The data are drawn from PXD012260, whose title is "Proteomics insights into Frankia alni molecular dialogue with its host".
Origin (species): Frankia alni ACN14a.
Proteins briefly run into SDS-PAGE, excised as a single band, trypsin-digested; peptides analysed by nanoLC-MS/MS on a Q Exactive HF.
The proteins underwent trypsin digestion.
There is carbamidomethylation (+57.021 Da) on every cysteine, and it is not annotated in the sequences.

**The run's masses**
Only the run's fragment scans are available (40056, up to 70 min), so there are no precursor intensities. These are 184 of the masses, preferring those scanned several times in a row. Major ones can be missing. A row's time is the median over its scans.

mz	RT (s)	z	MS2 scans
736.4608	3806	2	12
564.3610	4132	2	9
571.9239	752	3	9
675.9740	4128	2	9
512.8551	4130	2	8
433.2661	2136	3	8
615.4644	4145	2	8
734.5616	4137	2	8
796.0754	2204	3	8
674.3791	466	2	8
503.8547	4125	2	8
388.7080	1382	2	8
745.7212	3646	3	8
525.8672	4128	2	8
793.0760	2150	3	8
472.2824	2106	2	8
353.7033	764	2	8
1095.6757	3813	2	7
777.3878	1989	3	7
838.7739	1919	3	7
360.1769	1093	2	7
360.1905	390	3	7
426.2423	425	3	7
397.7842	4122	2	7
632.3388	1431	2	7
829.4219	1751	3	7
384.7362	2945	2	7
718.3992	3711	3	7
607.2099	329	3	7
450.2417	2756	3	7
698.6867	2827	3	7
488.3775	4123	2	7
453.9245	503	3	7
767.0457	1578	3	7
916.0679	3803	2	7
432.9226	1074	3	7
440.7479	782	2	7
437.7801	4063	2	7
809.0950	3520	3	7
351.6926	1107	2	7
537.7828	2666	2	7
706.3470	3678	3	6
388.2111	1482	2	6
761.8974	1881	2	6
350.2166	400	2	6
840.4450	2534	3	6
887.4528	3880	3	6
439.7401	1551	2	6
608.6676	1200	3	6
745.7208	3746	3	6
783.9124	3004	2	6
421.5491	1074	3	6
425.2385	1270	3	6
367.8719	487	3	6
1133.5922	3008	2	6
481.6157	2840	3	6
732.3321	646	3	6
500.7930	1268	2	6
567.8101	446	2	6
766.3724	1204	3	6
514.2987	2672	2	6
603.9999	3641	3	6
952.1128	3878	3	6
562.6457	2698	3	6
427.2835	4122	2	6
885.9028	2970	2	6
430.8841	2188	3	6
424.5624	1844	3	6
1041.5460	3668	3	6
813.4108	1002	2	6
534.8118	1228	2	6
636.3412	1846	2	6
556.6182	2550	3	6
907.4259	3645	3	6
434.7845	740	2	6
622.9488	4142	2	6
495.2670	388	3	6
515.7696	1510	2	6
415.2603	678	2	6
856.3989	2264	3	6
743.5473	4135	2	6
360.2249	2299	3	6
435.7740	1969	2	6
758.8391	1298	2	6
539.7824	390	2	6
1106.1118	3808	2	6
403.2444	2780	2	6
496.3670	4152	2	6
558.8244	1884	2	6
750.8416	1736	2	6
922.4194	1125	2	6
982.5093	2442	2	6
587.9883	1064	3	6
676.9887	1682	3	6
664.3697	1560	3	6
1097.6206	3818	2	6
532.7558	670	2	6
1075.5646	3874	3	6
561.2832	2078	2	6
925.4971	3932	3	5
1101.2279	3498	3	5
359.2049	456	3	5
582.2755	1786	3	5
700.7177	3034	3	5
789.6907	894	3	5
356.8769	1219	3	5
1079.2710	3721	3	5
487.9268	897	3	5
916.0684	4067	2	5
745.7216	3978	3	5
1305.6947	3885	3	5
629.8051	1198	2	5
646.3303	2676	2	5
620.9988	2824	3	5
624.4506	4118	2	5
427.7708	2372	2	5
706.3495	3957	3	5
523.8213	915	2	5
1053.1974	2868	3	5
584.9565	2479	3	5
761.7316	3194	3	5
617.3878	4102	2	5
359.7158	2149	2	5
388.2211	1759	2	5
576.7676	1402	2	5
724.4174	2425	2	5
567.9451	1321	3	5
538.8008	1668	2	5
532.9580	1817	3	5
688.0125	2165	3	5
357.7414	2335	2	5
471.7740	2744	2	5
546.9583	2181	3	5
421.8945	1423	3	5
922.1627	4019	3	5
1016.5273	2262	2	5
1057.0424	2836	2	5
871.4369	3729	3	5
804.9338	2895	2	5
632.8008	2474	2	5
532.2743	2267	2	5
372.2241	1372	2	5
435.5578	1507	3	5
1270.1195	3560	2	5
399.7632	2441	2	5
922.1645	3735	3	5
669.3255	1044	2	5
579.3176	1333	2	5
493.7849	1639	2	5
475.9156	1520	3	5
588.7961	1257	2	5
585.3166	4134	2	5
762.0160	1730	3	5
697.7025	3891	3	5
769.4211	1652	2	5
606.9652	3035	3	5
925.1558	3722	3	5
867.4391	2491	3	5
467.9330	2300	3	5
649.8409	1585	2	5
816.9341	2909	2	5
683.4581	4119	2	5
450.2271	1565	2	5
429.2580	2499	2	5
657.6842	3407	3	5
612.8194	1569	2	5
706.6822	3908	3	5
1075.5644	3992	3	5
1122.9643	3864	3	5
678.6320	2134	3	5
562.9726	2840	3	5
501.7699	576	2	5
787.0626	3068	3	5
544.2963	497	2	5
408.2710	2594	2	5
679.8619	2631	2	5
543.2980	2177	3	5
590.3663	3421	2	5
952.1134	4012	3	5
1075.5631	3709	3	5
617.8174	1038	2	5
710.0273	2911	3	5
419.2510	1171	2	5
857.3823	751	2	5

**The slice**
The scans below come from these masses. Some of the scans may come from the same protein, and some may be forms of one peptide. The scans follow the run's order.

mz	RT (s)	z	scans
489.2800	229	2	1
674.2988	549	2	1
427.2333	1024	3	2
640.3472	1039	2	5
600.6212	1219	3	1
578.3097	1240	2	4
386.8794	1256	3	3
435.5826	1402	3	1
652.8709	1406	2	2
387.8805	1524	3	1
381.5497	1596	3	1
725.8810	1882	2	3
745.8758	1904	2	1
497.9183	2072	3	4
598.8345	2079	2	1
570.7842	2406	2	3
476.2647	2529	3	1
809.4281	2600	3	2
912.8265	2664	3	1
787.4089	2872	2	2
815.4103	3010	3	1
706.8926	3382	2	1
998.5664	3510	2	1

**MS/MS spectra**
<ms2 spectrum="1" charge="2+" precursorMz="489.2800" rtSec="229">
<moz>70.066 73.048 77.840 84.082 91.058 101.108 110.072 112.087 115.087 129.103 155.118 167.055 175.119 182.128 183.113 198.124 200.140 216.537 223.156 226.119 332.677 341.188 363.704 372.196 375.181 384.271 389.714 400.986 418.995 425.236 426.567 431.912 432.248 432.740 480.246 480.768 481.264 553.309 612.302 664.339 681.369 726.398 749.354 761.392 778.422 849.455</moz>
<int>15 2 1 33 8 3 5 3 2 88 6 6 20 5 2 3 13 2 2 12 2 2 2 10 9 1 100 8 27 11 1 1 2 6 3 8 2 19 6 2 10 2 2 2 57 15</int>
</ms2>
First choice: KAPQYSKR
Conf.: almost certain
Ions assigned:
* 175.119 = y1 +R
* 553.309 = y4 +YSK
* 681.369 = y5 +Q
* 341.188 = y5^2
* 778.422 = y6 +P
* 389.714 = y6^2
* 849.455 = y7 +A
* 425.236 = y7^2
* 200.140 = b2 +KA
* 664.339 = y5-17
* 332.677 = y5-17^2
* 761.392 = y6-17
* 182.128 = b2-18
* 183.113 = b2-17
* 101.108 = a1
* 480.768 = precursor-17^2
* 198.124 = int(PQ-28)
* 226.119 = int(PQ)
* 70.066 = imm P
* 84.082 = imm K-17
* 112.087 = imm R-17

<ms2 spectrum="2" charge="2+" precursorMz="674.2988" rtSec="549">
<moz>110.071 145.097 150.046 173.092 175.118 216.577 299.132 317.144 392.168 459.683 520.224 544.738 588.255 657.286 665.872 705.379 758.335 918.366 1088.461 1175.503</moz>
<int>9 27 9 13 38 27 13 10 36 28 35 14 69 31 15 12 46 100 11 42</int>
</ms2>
First choice: ATSGICTHQGCR
Conf.: almost certain
Ions assigned:
* 175.118 = y1 +R
* 392.168 = y3 +GC
* 520.224 = y4 +Q
* 657.286 = y5 +H
* 758.335 = y6 +T
* 918.366 = y7 +C
* 459.683 = y7^2
* 1088.461 = y9 +GI
* 544.738 = y9^2
* 1175.503 = y10 +S
* 588.255 = y10^2
* 173.092 = b2 +AT
* 317.144 = b4 +SG
* 299.132 = b4-18
* 145.097 = a2
* 110.071 = imm H

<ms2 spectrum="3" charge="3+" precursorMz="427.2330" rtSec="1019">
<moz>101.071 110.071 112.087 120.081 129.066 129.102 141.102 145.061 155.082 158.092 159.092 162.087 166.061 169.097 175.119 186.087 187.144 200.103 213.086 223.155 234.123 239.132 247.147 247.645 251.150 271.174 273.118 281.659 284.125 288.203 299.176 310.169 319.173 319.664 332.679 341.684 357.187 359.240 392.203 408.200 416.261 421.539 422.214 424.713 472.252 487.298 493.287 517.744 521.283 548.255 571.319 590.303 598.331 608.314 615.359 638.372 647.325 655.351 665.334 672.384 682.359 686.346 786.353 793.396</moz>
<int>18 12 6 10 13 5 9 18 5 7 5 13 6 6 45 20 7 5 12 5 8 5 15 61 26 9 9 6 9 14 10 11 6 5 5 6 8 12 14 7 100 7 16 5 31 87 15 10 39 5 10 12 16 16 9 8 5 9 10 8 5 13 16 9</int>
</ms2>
First choice: LHGGGVSGQAGALR
Conf.: almost certain
Ions assigned:
* 175.119 = y1 +R
* 288.203 = y2 +L
* 359.240 = y3 +A
* 416.261 = y4 +G
* 487.298 = y5 +A
* 615.359 = y6 +Q
* 672.384 = y7 +G
* 251.150 = b2 +LH
* 422.214 = b5 +GGG
* 521.283 = b6 +V
* 608.314 = b7 +S
* 665.334 = b8 +G
* 793.396 = b9 +Q
* 158.092 = y1-17
* 271.174 = y2-17
* 598.331 = y6-17
* 655.351 = y7-17
* 590.303 = b7-18
* 647.325 = b8-18
* 223.155 = a2
* 493.287 = a6
* 129.066 = int(AG)
* 145.061 = int(SG)
* 186.087 = int(GQ)
* 200.103 = int(QA)
* 273.118 = int(SGQ)
* 101.071 = imm Q
* 110.071 = imm H
* 112.087 = imm R-17

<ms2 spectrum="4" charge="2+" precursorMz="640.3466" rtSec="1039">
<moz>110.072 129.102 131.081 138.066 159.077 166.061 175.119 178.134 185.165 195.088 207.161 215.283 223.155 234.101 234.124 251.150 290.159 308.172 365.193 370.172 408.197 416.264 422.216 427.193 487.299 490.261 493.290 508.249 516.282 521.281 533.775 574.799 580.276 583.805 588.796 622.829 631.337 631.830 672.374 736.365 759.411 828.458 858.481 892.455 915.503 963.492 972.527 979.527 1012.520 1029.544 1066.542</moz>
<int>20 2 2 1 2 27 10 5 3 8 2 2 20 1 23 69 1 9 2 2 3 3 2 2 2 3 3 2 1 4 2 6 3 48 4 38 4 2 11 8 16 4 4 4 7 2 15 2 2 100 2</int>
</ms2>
The same neutral mass as scan 3, in a different charge state and at about the same time. Shared peaks include scan 3's b2, b5, b6, y1, y4, y5 and y7.
First choice: LHGGGVSGQAGALR
Conf.: almost certain
Ions assigned:
* 175.119 = y1 +R
* 416.264 = y4 +GAL
* 487.299 = y5 +A
* 672.374 = y7 +GQ
* 759.411 = y8 +S
* 858.481 = y9 +V
* 915.503 = y10 +G
* 972.527 = y11 +G
* 1029.544 = y12 +G
* 583.805 = y13^2 +H
* 251.150 = b2 +LH
* 308.172 = b3 +G
* 365.193 = b4 +G
* 422.216 = b5 +G
* 521.281 = b6 +V
* 1012.520 = y12-17
* 574.799 = y13-18^2
* 290.159 = b3-18
* 223.155 = a2
* 493.290 = a6
* 631.337 = precursor-18^2
* 631.830 = precursor-17^2
* 195.088 = int(HG)
* 110.072 = imm H

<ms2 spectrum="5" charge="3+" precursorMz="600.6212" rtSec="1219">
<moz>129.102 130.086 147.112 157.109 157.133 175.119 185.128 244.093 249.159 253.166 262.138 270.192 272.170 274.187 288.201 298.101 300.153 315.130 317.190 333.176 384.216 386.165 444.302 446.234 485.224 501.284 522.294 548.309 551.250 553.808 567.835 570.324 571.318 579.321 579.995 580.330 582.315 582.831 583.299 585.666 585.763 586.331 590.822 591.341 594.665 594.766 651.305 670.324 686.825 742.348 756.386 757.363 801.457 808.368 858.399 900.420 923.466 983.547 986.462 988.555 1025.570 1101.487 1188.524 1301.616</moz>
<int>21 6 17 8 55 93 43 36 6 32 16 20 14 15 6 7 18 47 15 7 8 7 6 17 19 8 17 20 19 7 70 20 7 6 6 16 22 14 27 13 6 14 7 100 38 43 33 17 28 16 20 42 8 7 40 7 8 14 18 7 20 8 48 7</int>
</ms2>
First choice: LADQALSDQTSSHEAAR
Conf.: almost certain
Ions assigned:
* 175.119 = y1 +R
* 317.190 = y3 +AA
* 446.234 = y4 +E
* 583.299 = y5 +H
* 670.324 = y6 +S
* 757.363 = y7 +S
* 858.399 = y8 +T
* 986.462 = y9 +Q
* 1101.487 = y10 +D
* 551.250 = y10^2
* 1188.524 = y11 +S
* 594.766 = y11^2
* 1301.616 = y12 +L
* 651.305 = y12^2
* 686.825 = y13^2 +A
* 808.368 = y15^2 +DQ
* 185.128 = b2 +LA
* 300.153 = b3 +D
* 742.348 = b14^2
* 157.109 = y1-18
* 485.224 = y9-17^2
* 585.763 = y11-18^2
* 157.133 = a2
* 244.093 = int(DQ)
* 315.130 = int(ADQ)
* 386.165 = int(ADQA)

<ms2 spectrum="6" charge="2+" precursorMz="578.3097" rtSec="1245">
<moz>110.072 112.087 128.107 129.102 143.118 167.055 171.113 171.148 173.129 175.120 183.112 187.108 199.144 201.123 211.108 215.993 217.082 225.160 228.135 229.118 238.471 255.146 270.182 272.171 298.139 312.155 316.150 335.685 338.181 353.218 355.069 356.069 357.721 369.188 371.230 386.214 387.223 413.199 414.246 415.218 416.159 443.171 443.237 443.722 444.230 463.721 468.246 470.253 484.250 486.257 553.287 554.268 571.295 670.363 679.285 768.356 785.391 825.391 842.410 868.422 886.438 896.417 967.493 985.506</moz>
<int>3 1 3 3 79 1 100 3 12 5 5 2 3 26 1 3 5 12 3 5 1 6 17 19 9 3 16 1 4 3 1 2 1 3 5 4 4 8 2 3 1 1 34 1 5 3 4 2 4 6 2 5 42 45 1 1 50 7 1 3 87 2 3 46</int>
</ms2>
First choice: AVVTDVQGNPR
Conf.: almost certain
Ions assigned:
* 175.120 = y1 +R
* 272.171 = y2 +P
* 386.214 = y3 +N
* 443.237 = y4 +G
* 571.295 = y5 +Q
* 670.363 = y6 +V
* 335.685 = y6^2
* 785.391 = y7 +D
* 886.438 = y8 +T
* 443.722 = y8^2
* 985.506 = y9 +V
* 171.113 = b2 +AV
* 270.182 = b3 +V
* 371.230 = b4 +T
* 486.257 = b5 +D
* 255.146 = y2-17
* 369.188 = y3-17
* 554.268 = y5-17
* 868.422 = y8-18
* 967.493 = y9-18
* 484.250 = y9-18^2
* 353.218 = b4-18
* 468.246 = b5-18
* 143.118 = a2
* 171.148 = int(VV-28)
* 173.129 = int(VT-28)
* 183.112 = int(VT-18)
* 199.144 = int(VV)
* 201.123 = int(VT)
* 217.082 = int(TD)
* 228.135 = int(VQ)
* 298.139 = int(VTD-18)
* 316.150 = int(VTD)
* 415.218 = int(VVTD)
* 112.087 = imm R-17

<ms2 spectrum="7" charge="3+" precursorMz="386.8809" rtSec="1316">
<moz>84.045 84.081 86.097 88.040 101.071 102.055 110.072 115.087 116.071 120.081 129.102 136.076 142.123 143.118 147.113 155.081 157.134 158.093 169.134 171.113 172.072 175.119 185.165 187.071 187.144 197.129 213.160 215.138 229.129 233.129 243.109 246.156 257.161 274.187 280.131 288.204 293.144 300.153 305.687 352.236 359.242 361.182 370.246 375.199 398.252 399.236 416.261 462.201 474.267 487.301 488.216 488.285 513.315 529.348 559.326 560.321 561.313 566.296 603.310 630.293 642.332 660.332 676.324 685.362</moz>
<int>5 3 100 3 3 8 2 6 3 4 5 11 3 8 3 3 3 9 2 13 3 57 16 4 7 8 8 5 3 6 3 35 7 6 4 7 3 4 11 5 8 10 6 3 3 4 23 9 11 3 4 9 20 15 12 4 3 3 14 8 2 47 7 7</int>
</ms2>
First choice: M(+15.99)KADPAIQLR
Conf.: almost certain
Ions assigned:
* 175.119 = y1 +R
* 288.204 = y2 +L
* 416.261 = y3 +Q
* 529.348 = y4 +I
* 462.201 = b4
* 280.131 = b5^2 +P
* 630.293 = b6 +A
* 158.093 = y1-17
* 398.252 = y3-18
* 399.236 = y3-17
* 566.296 = b6-64
* 84.045 = imm Q-17
* 84.081 = imm K-17
* 86.097 = imm L/I
* 88.040 = imm D
* 101.071 = imm Q
Probable second peptide in the scan: LGEIDAR [z=2] - b2 171.113, y2 246.156, b3 300.153, y3 361.182, y4 474.267, y5 603.310, y6 660.332

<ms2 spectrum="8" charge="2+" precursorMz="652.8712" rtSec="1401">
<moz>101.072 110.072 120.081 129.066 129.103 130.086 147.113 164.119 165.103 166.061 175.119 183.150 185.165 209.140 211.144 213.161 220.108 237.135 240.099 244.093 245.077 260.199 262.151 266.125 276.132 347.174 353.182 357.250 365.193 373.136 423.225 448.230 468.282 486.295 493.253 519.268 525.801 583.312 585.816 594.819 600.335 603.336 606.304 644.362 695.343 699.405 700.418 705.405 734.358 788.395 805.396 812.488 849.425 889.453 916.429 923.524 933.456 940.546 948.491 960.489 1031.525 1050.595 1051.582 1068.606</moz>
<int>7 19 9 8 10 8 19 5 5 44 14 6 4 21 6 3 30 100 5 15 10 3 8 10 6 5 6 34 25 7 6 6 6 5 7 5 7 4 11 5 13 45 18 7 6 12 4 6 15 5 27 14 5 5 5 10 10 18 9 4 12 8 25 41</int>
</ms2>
First choice: VHQQLVNEPLK
Conf.: almost certain
Ions assigned:
* 147.113 = y1 +K
* 260.199 = y2 +L
* 357.250 = y3 +P
* 486.295 = y4 +E
* 600.335 = y5 +N
* 699.405 = y6 +V
* 812.488 = y7 +L
* 940.546 = y8 +Q
* 1068.606 = y9 +Q
* 603.336 = y10^2 +H
* 237.135 = b2 +VH
* 365.193 = b3 +Q
* 493.253 = b4 +Q
* 705.405 = b6 +LV
* 948.491 = b8 +NE
* 129.103 = y1-18
* 130.086 = y1-17
* 468.282 = y4-18
* 583.312 = y5-17
* 923.524 = y8-17
* 1050.595 = y9-18
* 1051.582 = y9-17
* 525.801 = y9-18^2
* 594.819 = y10-17^2
* 209.140 = a2
* 644.362 = precursor-17^2
* 183.150 = int(PL-28)
* 185.165 = int(LV-28)
* 211.144 = int(PL)
* 213.161 = int(LV)
* 244.093 = int(NE)
* 266.125 = int(HQ)
* 101.072 = imm Q
* 110.072 = imm H

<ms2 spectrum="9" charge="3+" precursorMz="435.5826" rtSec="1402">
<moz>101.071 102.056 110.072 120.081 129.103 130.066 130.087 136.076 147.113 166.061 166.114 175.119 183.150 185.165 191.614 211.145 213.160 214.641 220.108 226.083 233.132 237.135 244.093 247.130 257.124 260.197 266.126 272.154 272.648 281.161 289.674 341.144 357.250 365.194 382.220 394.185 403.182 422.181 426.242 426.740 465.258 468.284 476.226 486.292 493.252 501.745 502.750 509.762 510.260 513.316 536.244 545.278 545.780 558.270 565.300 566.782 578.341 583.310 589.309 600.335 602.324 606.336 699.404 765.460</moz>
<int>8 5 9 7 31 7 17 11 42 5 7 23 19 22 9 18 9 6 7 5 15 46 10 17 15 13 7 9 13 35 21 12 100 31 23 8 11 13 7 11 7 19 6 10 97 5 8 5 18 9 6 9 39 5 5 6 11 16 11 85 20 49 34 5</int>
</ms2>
The same neutral mass as scan 8, at another charge and at about the same time. Recurring here: that scan's b3, b4, y1, y2, y3, y4, y5 and y6.
First choice: VHQQLVNEPLK
Conf.: almost certain
Ions assigned:
* 147.113 = y1 +K
* 260.197 = y2 +L
* 357.250 = y3 +P
* 486.292 = y4 +E
* 600.335 = y5 +N
* 699.404 = y6 +V
* 237.135 = b2 +VH
* 365.194 = b3 +Q
* 493.252 = b4 +Q
* 247.130 = b4^2
* 606.336 = b5 +L
* 129.103 = y1-18
* 130.087 = y1-17
* 468.284 = y4-18
* 583.310 = y5-17
* 476.226 = b4-17
* 589.309 = b5-17
* 465.258 = a4
* 578.341 = a5
* 183.150 = int(PL-28)
* 185.165 = int(LV-28)
* 211.145 = int(PL)
* 213.160 = int(LV)
* 226.083 = int(NE-18)
* 244.093 = int(NE)
* 257.124 = int(QQ)
* 266.126 = int(HQ)
* 341.144 = int(NEP)
* 394.185 = int(HQQ)
* 101.071 = imm Q
* 102.056 = imm E
* 110.072 = imm H

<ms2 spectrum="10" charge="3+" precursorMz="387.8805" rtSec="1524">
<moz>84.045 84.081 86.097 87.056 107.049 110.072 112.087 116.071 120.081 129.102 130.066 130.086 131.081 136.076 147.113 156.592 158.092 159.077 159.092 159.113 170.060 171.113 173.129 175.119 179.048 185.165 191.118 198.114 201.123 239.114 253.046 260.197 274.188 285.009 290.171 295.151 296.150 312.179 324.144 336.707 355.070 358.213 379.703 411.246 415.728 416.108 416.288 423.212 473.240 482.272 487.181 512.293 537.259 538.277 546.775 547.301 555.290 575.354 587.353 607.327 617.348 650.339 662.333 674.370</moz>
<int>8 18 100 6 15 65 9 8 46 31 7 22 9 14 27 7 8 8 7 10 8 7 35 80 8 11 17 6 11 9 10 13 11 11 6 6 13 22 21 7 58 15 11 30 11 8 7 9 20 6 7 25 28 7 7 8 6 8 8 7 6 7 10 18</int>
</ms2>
First choice: HWVNLTVHR
Conf.: almost certain
Ions assigned:
* 175.119 = y1 +R
* 312.179 = y2 +H
* 156.592 = y2^2
* 411.246 = y3 +V
* 512.293 = y4 +T
* 324.144 = b2 +HW
* 423.212 = b3 +V
* 537.259 = b4 +N
* 650.339 = b5 +L
* 158.092 = y1-17
* 295.151 = y2-17
* 296.150 = a2
* 173.129 = int(TV-28)
* 201.123 = int(TV)
* 86.097 = imm L/I
* 87.056 = imm N
* 110.072 = imm H
* 112.087 = imm R-17
* 159.092 = imm W

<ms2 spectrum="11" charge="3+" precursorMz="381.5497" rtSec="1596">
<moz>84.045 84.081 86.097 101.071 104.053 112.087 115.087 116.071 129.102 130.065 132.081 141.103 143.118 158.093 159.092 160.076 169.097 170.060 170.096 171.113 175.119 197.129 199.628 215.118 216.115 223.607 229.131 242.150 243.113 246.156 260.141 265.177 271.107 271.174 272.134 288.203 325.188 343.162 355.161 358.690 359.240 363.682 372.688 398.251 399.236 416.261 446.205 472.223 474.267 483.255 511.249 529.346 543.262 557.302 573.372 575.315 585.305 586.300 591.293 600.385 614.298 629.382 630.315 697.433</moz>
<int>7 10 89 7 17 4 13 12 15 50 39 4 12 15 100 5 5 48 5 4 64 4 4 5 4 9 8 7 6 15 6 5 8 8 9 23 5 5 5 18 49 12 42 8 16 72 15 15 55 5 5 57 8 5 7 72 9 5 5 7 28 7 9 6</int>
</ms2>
Against scan 7, this peptide measures about 15.99 Da lighter. Recurring here: scan 7's y1, y2, y3 and y4. Moved by the same mass, divided by the ion's charge: that scan's b4 to 446.205, b5^2 to 272.134, b6 to 614.298.
First choice: MKADPAIQLR
Conf.: almost certain
Ions assigned:
* 175.119 = y1 +R
* 288.203 = y2 +L
* 416.261 = y3 +Q
* 529.346 = y4 +I
* 265.177 = y4^2
* 600.385 = y5 +A
* 697.433 = y6 +P
* 260.141 = b2 +MK
* 446.205 = b4 +AD
* 223.607 = b4^2
* 543.262 = b5 +P
* 272.134 = b5^2
* 614.298 = b6 +A
* 158.093 = y1-17
* 271.174 = y2-17
* 398.251 = y3-18
* 399.236 = y3-17
* 243.113 = b2-17
* 586.300 = a6
* 355.161 = int(ADPA)
* 84.045 = imm Q-17
* 84.081 = imm K-17
* 86.097 = imm L/I
* 101.071 = imm Q
* 104.053 = imm M
* 112.087 = imm R-17

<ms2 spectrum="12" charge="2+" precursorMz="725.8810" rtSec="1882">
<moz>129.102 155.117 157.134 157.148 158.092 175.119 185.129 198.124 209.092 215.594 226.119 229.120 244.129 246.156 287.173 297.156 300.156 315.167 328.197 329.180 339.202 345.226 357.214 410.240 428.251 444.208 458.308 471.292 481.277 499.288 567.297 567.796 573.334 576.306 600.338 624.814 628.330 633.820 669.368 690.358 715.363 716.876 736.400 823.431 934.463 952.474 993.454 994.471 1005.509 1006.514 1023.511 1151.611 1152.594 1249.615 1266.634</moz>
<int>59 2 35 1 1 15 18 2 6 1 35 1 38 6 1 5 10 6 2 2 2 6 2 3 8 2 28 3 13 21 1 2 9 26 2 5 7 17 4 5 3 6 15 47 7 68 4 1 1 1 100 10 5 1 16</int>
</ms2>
First choice: ALDKAESYDIVAR
Conf.: almost certain
Ions assigned:
* 175.119 = y1 +R
* 246.156 = y2 +A
* 345.226 = y3 +V
* 458.308 = y4 +I
* 573.334 = y5 +D
* 736.400 = y6 +Y
* 823.431 = y7 +S
* 952.474 = y8 +E
* 1023.511 = y9 +A
* 1151.611 = y10 +K
* 576.306 = y10^2
* 1266.634 = y11 +D
* 633.820 = y11^2
* 690.358 = y12^2 +L
* 185.129 = b2 +AL
* 300.156 = b3 +D
* 428.251 = b4 +K
* 499.288 = b5 +A
* 628.330 = b6 +E
* 715.363 = b7 +S
* 993.454 = b9 +YD
* 158.092 = y1-17
* 328.197 = y3-17
* 934.463 = y8-18
* 1005.509 = y9-18
* 567.297 = y10-18^2
* 567.796 = y10-17^2
* 1249.615 = y11-17
* 624.814 = y11-18^2
* 410.240 = b4-18
* 481.277 = b5-18
* 157.134 = a2
* 471.292 = a5
* 600.338 = a6
* 716.876 = precursor-18^2
* 229.120 = int(LD)
* 244.129 = int(DK)
* 315.167 = int(DKA)
* 329.180 = int(KAE)
* 357.214 = int(LDK)
* 444.208 = int(DKAE)
* 1006.514 = y9-18 isotope

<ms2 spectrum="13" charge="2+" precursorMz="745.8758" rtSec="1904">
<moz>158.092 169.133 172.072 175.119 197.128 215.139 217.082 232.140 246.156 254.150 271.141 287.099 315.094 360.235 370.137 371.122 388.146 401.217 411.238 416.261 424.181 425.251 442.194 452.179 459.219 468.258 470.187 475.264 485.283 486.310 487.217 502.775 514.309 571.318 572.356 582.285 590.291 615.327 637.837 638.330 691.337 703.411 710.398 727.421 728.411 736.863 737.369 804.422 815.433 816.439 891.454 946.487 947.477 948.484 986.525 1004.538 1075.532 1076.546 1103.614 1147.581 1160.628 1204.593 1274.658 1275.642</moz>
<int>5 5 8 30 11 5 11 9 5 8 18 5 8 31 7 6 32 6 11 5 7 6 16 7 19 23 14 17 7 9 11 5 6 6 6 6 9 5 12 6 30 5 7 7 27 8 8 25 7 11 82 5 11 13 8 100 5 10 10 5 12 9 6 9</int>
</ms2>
First choice: TDNGVLSLTDDKGR
Conf.: almost certain
Ions assigned:
* 175.119 = y1 +R
* 232.140 = y2 +G
* 360.235 = y3 +K
* 475.264 = y4 +D
* 590.291 = y5 +D
* 691.337 = y6 +T
* 804.422 = y7 +L
* 891.454 = y8 +S
* 1004.538 = y9 +L
* 502.775 = y9^2
* 1103.614 = y10 +V
* 1160.628 = y11 +G
* 1274.658 = y12 +N
* 637.837 = y12^2
* 217.082 = b2 +TD
* 388.146 = b4 +NG
* 487.217 = b5 +V
* 158.092 = y1-17
* 986.525 = y9-18
* 370.137 = b4-18
* 371.122 = b4-17
* 470.187 = b5-17
* 582.285 = b6-18
* 459.219 = a5
* 736.863 = precursor-18^2
* 737.369 = precursor-17^2
* 172.072 = int(NG)
* 197.128 = int(LT-18)
* 215.139 = int(LT)
* 271.141 = int(NGV)
* 287.099 = int(DNG)

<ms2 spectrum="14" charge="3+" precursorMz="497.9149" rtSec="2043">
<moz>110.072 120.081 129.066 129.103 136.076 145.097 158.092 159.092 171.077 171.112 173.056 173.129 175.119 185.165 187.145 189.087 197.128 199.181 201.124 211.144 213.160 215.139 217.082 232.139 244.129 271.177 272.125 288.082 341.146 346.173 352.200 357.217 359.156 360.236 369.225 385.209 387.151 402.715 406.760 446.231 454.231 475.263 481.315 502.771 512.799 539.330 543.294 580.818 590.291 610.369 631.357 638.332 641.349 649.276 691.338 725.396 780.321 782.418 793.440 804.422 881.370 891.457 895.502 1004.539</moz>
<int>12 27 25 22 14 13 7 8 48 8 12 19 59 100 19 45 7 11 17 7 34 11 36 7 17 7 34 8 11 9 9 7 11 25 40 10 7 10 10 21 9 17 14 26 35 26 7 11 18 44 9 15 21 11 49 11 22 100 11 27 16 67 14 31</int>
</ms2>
Compared with scan 13, this peptide measures about 0.99 Da heavier. The peaks in common include scan 13's y3, y4, y5, y6, y7, y8, y9 and y9^2. Moved by the same mass, divided by the ion's charge: scan 13's y12^2 to 638.332.
First choice: TDN(+0.98)GVLSLTDDKGR
Conf.: almost certain
Ions assigned:
* 175.119 = y1 +R
* 232.139 = y2 +G
* 360.236 = y3 +K
* 475.263 = y4 +D
* 590.291 = y5 +D
* 691.338 = y6 +T
* 346.173 = y6^2
* 804.422 = y7 +L
* 402.715 = y7^2
* 891.457 = y8 +S
* 446.231 = y8^2
* 1004.539 = y9 +L
* 502.771 = y9^2
* 580.818 = y11^2 +GV
* 638.332 = y12^2 +N(+0.98)
* 217.082 = b2 +TD
* 158.092 = y1-17
* 189.087 = a2
* 272.125 = int(N(+0.98)GV)
* 288.082 = int(DN(+0.98)G)
* 359.156 = int(DDK)
* 385.209 = int(N(+0.98)GVL)
* 387.151 = int(DN(+0.98)GV)

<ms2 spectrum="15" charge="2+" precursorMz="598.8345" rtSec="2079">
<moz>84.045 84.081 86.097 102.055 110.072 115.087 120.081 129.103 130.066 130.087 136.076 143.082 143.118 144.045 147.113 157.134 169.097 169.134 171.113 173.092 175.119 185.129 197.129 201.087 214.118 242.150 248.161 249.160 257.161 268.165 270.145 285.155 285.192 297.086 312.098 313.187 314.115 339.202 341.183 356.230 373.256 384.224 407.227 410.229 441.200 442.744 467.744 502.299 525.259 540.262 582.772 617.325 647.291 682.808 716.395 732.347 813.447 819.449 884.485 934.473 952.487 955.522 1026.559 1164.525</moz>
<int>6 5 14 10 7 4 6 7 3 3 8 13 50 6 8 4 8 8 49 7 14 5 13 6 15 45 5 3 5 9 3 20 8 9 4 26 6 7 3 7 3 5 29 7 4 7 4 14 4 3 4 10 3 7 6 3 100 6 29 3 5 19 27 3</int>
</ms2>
First choice: AVAAAPVDEVVR
Conf.: almost certain
Ions assigned:
* 175.119 = y1 +R
* 373.256 = y3 +VV
* 502.299 = y4 +E
* 617.325 = y5 +D
* 716.395 = y6 +V
* 813.447 = y7 +P
* 407.227 = y7^2
* 884.485 = y8 +A
* 442.744 = y8^2
* 955.522 = y9 +A
* 1026.559 = y10 +A
* 171.113 = b2 +AV
* 242.150 = b3 +A
* 313.187 = b4 +A
* 384.224 = b5 +A
* 257.161 = y2-17
* 356.230 = y3-17
* 143.118 = a2
* 285.192 = a4
* 115.087 = int(AA-28)
* 143.082 = int(AA)
* 169.097 = int(AP)
* 169.134 = int(PV-28)
* 197.129 = int(PV)
* 214.118 = int(AAA)
* 268.165 = int(APV)
* 339.202 = int(AAPV)
* 441.200 = int(PVDE)
* 84.045 = imm E-18
* 102.055 = imm E

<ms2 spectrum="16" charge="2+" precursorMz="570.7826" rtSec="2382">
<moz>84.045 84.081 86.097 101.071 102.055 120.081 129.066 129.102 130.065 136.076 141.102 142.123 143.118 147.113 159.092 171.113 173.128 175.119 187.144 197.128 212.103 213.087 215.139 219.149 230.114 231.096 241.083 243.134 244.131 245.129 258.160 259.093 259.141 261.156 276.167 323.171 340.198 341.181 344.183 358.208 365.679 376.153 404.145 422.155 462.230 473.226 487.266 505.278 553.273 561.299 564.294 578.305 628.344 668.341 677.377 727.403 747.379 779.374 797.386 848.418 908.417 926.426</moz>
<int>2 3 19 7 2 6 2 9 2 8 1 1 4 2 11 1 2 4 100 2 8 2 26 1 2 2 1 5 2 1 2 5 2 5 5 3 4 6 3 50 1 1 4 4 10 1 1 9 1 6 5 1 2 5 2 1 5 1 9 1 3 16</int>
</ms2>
First choice: TLEEYFPNK
Conf.: almost certain
Ions assigned:
* 147.113 = y1 +K
* 261.156 = y2 +N
* 358.208 = y3 +P
* 505.278 = y4 +F
* 668.341 = y5 +Y
* 797.386 = y6 +E
* 926.426 = y7 +E
* 215.139 = b2 +TL
* 344.183 = b3 +E
* 473.226 = b4 +E
* 129.102 = y1-18
* 244.131 = y2-17
* 340.198 = y3-18
* 341.181 = y3-17
* 487.266 = y4-18
* 779.374 = y6-18
* 908.417 = y7-18
* 197.128 = b2-18
* 187.144 = a2
* 212.103 = int(PN)
* 231.096 = int(EE-28)
* 241.083 = int(EE-18)
* 245.129 = int(FP)
* 259.093 = int(EE)
* 404.145 = int(EEY-18)
* 422.155 = int(EEY)
* 84.045 = imm E-18
* 84.081 = imm K-17
* 86.097 = imm L/I
* 102.055 = imm E
* 120.081 = imm F
* 136.076 = imm Y
Probable second peptide in the scan: IEKEGYAGIWVGETR [z=3] - y1 175.119, b2 243.134, y2 276.167, y4 462.230, y5 561.299, y6 747.379, b8 848.418

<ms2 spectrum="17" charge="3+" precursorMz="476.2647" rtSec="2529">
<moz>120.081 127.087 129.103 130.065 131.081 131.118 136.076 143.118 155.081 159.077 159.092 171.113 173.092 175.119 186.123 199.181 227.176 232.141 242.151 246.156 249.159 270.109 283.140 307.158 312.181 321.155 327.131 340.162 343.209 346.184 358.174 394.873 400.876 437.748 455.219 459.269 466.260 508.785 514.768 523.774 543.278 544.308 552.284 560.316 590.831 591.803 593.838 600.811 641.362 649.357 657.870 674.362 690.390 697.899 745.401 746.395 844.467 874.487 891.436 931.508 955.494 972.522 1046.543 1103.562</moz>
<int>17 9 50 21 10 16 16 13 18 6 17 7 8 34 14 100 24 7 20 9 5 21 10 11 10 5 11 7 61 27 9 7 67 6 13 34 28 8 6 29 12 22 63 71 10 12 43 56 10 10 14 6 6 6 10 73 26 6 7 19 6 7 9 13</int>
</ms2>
First choice: LLPGN(+0.98)GKWTLNGR
Conf.: almost certain
Ions assigned:
* 175.119 = y1 +R
* 232.141 = y2 +G
* 346.184 = y3 +N
* 459.269 = y4 +L
* 560.316 = y5 +T
* 746.395 = y6 +W
* 874.487 = y7 +K
* 437.748 = y7^2
* 931.508 = y8 +G
* 466.260 = y8^2
* 1046.543 = y9 +N(+0.98)
* 523.774 = y9^2
* 1103.562 = y10 +G
* 552.284 = y10^2
* 600.811 = y11^2 +P
* 400.876 = y11^3
* 227.176 = b2 +LL
* 514.768 = y9-18^2
* 543.278 = y10-18^2
* 591.803 = y11-18^2
* 199.181 = a2
* 127.087 = int(PG-28)
* 155.081 = int(PG)
* 186.123 = int(GK)
* 270.109 = int(PGN(+0.98))
* 327.131 = int(PGN(+0.98)G)
* 358.174 = int(GN(+0.98)GK)
* 159.092 = imm W

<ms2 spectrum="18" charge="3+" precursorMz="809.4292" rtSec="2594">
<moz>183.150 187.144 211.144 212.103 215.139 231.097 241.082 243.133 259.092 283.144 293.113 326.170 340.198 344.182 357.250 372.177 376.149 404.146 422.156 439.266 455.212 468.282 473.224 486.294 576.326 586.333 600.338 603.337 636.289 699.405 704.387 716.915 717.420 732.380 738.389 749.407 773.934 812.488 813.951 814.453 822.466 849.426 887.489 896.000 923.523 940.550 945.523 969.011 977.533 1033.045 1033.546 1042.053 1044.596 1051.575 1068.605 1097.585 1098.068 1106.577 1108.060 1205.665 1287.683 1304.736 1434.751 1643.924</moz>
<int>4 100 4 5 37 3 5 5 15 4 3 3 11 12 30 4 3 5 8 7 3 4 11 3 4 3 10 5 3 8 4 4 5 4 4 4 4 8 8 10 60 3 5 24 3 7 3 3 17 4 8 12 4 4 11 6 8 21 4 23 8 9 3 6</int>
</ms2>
Relative to scan 8, this peptide measures about 1121.54 Da heavier. Shared peaks include scan 8's y3, y4, y5, y6, y7, y8, y9 and y10^2.
First choice: TLEEYFPNKVHQQLVNEPLK
Conf.: almost certain
Ions assigned:
* 357.250 = y3 +PLK
* 486.294 = y4 +E
* 600.338 = y5 +N
* 699.405 = y6 +V
* 812.488 = y7 +L
* 940.550 = y8 +Q
* 1068.605 = y9 +Q
* 1205.665 = y10 +H
* 603.337 = y10^2
* 1304.736 = y11 +V
* 716.915 = y12^2 +K
* 773.934 = y13^2 +N
* 1643.924 = y14 +P
* 822.466 = y14^2
* 896.000 = y15^2 +F
* 977.533 = y16^2 +Y
* 1042.053 = y17^2 +E
* 1106.577 = y18^2 +E
* 215.139 = b2 +TL
* 344.182 = b3 +E
* 473.224 = b4 +E
* 636.289 = b5 +Y
* 468.282 = y4-18
* 923.523 = y8-17
* 1051.575 = y9-17
* 813.951 = y14-17^2
* 887.489 = y15-17^2
* 969.011 = y16-17^2
* 1033.045 = y17-18^2
* 1033.546 = y17-17^2
* 1098.068 = y18-17^2
* 326.170 = b3-18
* 455.212 = b4-18
* 187.144 = a2
* 183.150 = int(PL-28)
* 211.144 = int(PL)
* 212.103 = int(PN)
* 231.097 = int(EE-28)
* 241.082 = int(EE-18)
* 243.133 = int(LE)
* 259.092 = int(EE)
* 293.113 = int(EY)
* 340.198 = int(PNK)
* 372.177 = int(LEE)
* 404.146 = int(EEY-18)
* 422.156 = int(EEY)
* 439.266 = int(PNKV)
* 576.326 = int(PNKVH)
* 704.387 = int(PNKVHQ)
* 717.420 = y12^2 isotope
* 814.453 = y14-17^2 isotope

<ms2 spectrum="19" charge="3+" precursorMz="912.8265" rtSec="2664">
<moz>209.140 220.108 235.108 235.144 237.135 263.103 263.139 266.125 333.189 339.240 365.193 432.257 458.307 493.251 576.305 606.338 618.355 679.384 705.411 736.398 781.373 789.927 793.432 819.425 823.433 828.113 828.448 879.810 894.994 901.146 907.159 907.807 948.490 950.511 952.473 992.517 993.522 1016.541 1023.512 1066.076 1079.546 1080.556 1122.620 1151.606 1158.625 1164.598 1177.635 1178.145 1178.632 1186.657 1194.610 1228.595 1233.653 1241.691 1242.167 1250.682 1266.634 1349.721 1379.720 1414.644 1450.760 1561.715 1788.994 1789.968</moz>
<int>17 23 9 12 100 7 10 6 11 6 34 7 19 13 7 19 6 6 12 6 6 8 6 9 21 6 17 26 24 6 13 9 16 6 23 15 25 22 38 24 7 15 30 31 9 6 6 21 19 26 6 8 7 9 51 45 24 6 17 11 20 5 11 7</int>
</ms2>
Relative to scan 12, this peptide measures about 1285.71 Da heavier. The peaks in common include scan 12's y4, y6, y7, y8, y9, y10, y10^2 and y11.
First choice: VHQQLVNEPLKALDKAESYDIVAR
Conf.: almost certain
Ions assigned:
* 458.307 = y4
* 736.398 = y6 +YD
* 823.433 = y7 +S
* 952.473 = y8 +E
* 1023.512 = y9 +A
* 1151.606 = y10 +K
* 576.305 = y10^2
* 1266.634 = y11 +D
* 1379.720 = y12 +L
* 1450.760 = y13 +A
* 789.927 = y14^2 +K
* 1788.994 = y16 +PL
* 894.994 = y16^2
* 1016.541 = y18^2 +NE
* 1066.076 = y19^2 +V
* 1122.620 = y20^2 +L
* 1186.657 = y21^2 +Q
* 1250.682 = y22^2 +Q
* 879.810 = y23^3 +H
* 237.135 = b2 +VH
* 365.193 = b3 +Q
* 493.251 = b4 +Q
* 606.338 = b5 +L
* 705.411 = b6 +V
* 948.490 = b8 +NE
* 1158.625 = b10 +PL
* 679.384 = b12^2 +KA
* 793.432 = b14^2 +LD
* 950.511 = y17-18^2
* 1177.635 = y21-18^2
* 1178.145 = y21-17^2
* 1242.167 = y22-17^2
* 992.517 = b18-17^2
* 209.140 = a2
* 907.159 = precursor-17^3
* 266.125 = int(HQ)
* 339.240 = int(PLK)

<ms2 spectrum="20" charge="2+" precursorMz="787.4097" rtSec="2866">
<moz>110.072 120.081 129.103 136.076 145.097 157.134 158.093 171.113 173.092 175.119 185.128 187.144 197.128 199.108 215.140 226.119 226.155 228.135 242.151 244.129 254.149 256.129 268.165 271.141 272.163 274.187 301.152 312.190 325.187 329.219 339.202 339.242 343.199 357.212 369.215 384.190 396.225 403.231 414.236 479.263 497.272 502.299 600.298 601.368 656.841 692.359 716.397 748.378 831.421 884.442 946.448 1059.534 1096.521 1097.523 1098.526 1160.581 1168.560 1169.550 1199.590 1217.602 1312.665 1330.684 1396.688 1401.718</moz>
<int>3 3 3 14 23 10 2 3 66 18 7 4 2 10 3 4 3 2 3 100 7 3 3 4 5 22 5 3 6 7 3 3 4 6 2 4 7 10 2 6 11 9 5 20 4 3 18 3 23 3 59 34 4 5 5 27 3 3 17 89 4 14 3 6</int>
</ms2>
First choice: TAALGTIDDDVVEVR
Conf.: almost certain
Ions assigned:
* 175.119 = y1 +R
* 274.187 = y2 +V
* 403.231 = y3 +E
* 502.299 = y4 +V
* 601.368 = y5 +V
* 716.397 = y6 +D
* 831.421 = y7 +D
* 946.448 = y8 +D
* 1059.534 = y9 +I
* 1160.581 = y10 +T
* 1217.602 = y11 +G
* 1330.684 = y12 +L
* 1401.718 = y13 +A
* 173.092 = b2 +TA
* 244.129 = b3 +A
* 357.212 = b4 +L
* 414.236 = b5 +G
* 158.093 = y1-17
* 1199.590 = y11-18
* 600.298 = y11-18^2
* 1312.665 = y12-18
* 656.841 = y12-18^2
* 692.359 = y13-18^2
* 226.119 = b3-18
* 339.202 = b4-18
* 396.225 = b5-18
* 497.272 = b6-18
* 145.097 = a2
* 329.219 = a4
* 157.134 = int(AL-28)
* 171.113 = int(LG)
* 185.128 = int(AL)
* 187.144 = int(TI-28)
* 197.128 = int(TI-18)
* 215.140 = int(TI)
* 242.151 = int(ALG)
* 254.149 = int(LGT-18)
* 272.163 = int(LGT)
* 343.199 = int(ALGT)

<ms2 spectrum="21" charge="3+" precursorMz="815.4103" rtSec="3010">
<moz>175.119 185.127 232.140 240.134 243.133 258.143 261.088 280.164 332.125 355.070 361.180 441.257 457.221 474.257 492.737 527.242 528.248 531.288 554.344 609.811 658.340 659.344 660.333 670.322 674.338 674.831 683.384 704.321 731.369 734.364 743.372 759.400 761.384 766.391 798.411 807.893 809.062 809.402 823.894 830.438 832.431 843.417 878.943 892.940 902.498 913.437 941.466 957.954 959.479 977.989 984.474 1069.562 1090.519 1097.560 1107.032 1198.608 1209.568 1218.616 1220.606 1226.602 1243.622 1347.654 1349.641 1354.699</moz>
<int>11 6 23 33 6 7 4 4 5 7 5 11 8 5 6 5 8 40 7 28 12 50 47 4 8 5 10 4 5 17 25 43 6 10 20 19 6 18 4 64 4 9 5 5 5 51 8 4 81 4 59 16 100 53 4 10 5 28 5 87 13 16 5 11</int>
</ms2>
First choice: RQGVLEDDALEKMEAVEGLEGR
Conf.: almost certain
Ions assigned:
* 175.119 = y1 +R
* 232.140 = y2 +G
* 361.180 = y3 +E
* 531.288 = y5 +GL
* 660.333 = y6 +E
* 759.400 = y7 +V
* 830.438 = y8 +A
* 959.479 = y9 +E
* 1090.519 = y10 +M
* 1218.616 = y11 +K
* 609.811 = y11^2
* 1347.654 = y12 +E
* 674.338 = y12^2
* 766.391 = y14^2 +AL
* 441.257 = b4
* 554.344 = b5 +L
* 683.384 = b6 +E
* 798.411 = b7 +D
* 913.437 = b8 +D
* 457.221 = b8^2
* 984.474 = b9 +A
* 492.737 = b9^2
* 1097.560 = b10 +L
* 1226.602 = b11 +E
* 1354.699 = b12 +K
* 743.372 = b13^2 +M
* 807.893 = b14^2 +E
* 843.417 = b15^2 +A
* 892.940 = b16^2 +V
* 1107.032 = b20^2
* 941.466 = y9-18
* 1209.568 = b11-17
* 734.364 = b13-18^2
* 1069.562 = a10
* 1198.608 = a11
* 809.402 = precursor-18^3
* 185.127 = int(AL)
* 240.134 = int(EK-18)
* 243.133 = int(LE)
* 258.143 = int(EK)
* 261.088 = int(ME)
* 332.125 = int(MEA)

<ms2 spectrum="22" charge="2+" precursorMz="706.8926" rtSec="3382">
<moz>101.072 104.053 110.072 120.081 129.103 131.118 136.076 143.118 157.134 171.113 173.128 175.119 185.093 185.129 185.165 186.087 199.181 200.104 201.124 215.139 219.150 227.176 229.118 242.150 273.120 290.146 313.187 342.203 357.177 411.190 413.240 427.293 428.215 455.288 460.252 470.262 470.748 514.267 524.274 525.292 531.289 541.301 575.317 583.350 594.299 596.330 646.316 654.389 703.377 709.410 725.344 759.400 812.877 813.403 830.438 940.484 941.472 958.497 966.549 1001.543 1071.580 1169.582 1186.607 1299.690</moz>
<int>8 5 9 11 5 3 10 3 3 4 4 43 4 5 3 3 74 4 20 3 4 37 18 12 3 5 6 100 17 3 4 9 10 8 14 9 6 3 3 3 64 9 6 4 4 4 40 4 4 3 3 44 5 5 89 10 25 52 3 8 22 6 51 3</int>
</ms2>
First choice: LLDLQALDAGLDR
Conf.: almost certain
Ions assigned:
* 175.119 = y1 +R
* 290.146 = y2 +D
* 460.252 = y4 +GL
* 531.289 = y5 +A
* 646.316 = y6 +D
* 759.400 = y7 +L
* 830.438 = y8 +A
* 958.497 = y9 +Q
* 1071.580 = y10 +L
* 1186.607 = y11 +D
* 1299.690 = y12 +L
* 227.176 = b2 +LL
* 342.203 = b3 +D
* 455.288 = b4 +L
* 583.350 = b5 +Q
* 654.389 = b6 +A
* 273.120 = y2-17
* 514.267 = y5-17
* 813.403 = y8-17
* 940.484 = y9-18
* 941.472 = y9-17
* 470.748 = y9-18^2
* 1169.582 = y11-17
* 199.181 = a2
* 427.293 = a4
* 143.118 = int(GL-28)
* 157.134 = int(AL-28)
* 171.113 = int(GL)
* 185.129 = int(AL)
* 200.104 = int(QA)
* 201.124 = int(LD-28)
* 229.118 = int(LD)
* 242.150 = int(LQ)
* 313.187 = int(LQA)
* 357.177 = int(DLQ)
* 428.215 = int(DLQA)
* 470.262 = int(LDLQ)
* 101.072 = imm Q

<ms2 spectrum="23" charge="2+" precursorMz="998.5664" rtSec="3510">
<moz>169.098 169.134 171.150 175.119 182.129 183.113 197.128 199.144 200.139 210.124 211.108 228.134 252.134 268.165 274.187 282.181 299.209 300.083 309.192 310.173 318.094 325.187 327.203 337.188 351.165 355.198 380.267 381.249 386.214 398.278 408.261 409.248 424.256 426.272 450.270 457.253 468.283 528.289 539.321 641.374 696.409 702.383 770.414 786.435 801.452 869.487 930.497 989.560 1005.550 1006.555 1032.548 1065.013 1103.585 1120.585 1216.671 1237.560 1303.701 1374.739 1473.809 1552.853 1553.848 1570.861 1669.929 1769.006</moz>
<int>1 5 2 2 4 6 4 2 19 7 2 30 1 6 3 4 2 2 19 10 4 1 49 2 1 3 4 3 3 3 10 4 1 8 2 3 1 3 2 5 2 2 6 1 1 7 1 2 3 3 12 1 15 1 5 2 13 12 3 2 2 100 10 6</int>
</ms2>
First choice: QVVVPVASLAYVEIAAGGPR
Conf.: almost certain
Ions assigned:
* 175.119 = y1 +R
* 386.214 = y4 +GGP
* 457.253 = y5 +A
* 528.289 = y6 +A
* 641.374 = y7 +I
* 770.414 = y8 +E
* 869.487 = y9 +V
* 1032.548 = y10 +Y
* 1103.585 = y11 +A
* 1216.671 = y12 +L
* 1303.701 = y13 +S
* 1374.739 = y14 +A
* 1473.809 = y15 +V
* 1570.861 = y16 +P
* 1669.929 = y17 +V
* 1769.006 = y18 +V
* 228.134 = b2 +QV
* 327.203 = b3 +V
* 426.272 = b4 +V
* 1552.853 = y16-18
* 210.124 = b2-18
* 211.108 = b2-17
* 309.192 = b3-18
* 310.173 = b3-17
* 408.261 = b4-18
* 409.248 = b4-17
* 200.139 = a2
* 299.209 = a3
* 398.278 = a4
* 989.560 = precursor-18^2
* 169.134 = int(VP-28)
* 171.150 = int(VV-28)
* 197.128 = int(VP)
* 199.144 = int(VV)
* 268.165 = int(PVA)
* 355.198 = int(PVAS)
* 468.283 = int(PVASL)
* 539.321 = int(PVASLA)
* 1553.848 = y16-18 isotope

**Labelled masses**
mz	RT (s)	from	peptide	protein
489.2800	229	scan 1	KAPQYSKR	rpsI
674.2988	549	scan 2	ATSGICTHQGCR	Iron sulphur protein (Putative secreted protein) (Q0RI93)
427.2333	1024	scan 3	LHGGGVSGQAGALR	rpsI
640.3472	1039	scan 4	LHGGGVSGQAGALR	rpsI
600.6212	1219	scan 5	LADQALSDQTSSHEAAR	Iron sulphur protein (Putative secreted protein) (Q0RI93)
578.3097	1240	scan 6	AVVTDVQGNPR	rpsI
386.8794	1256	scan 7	M(+15.99)KADPAIQLR	Uncharacterized protein (Q0RNL7)
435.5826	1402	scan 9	VHQQLVNEPLK	rpsI
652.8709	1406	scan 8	VHQQLVNEPLK	rpsI
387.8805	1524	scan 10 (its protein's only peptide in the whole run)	HWVNLTVHR	THIF-type NAD/FAD binding fold domain-containing protein (Q0RFV8) (rests on one peptide)
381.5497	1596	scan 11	MKADPAIQLR	Uncharacterized protein (Q0RNL7)
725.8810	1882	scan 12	ALDKAESYDIVAR	rpsI
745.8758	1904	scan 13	TDNGVLSLTDDKGR	ATP-binding protein (Partial) (Q0RCZ4)
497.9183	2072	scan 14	TDN(+0.98)GVLSLTDDKGR	ATP-binding protein (Partial) (Q0RCZ4)
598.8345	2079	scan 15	AVAAAPVDEVVR	Uncharacterized protein (Q0RNL7)
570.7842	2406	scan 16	TLEEYFPNK	rpsI
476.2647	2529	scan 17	LLPGN(+0.98)GKWTLNGR	rpsI
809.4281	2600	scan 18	TLEEYFPNKVHQQLVNEPLK	rpsI
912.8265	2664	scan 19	VHQQLVNEPLKALDKAESYDIVAR	rpsI
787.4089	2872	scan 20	TAALGTIDDDVVEVR	Uncharacterized protein (Q0RNL7)
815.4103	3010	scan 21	RQGVLEDDALEKMEAVEGLEGR	Uncharacterized protein (Q0RNL7)
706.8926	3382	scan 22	LLDLQALDAGLDR	Uncharacterized protein (Q0RNL7)
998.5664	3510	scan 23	QVVVPVASLAYVEIAAGGPR	ATP-binding protein (Partial) (Q0RCZ4)

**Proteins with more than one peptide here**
- Scans 1, 3, 4, 6, 8, 9, 12, 16, 17, 18 and 19: 9 peptides of Small ribosomal subunit protein uS9 (rpsI, Q0RRN8). These scans cover residues 2-12, 26-85 and 128-135 of its 135 residues.
- Scans 2 and 5: 2 peptides of Iron sulphur protein (Putative secreted protein) (FRAAL4136, Q0RI93). These scans cover residues 60-76 and 227-238 of its 296 residues.
- Scans 7, 11, 15, 20, 21 and 22: 5 peptides of Uncharacterized protein (FRAAL2220, Q0RNL7). These scans cover residues 1-23, 41-55, 110-131 and 220-231 of its 247 residues.
- Scans 13, 14 and 23: 2 peptides of ATP-binding protein (Partial) (FRAAL6056, Q0RCZ4). These scans cover residues 29-62 of its 68 residues.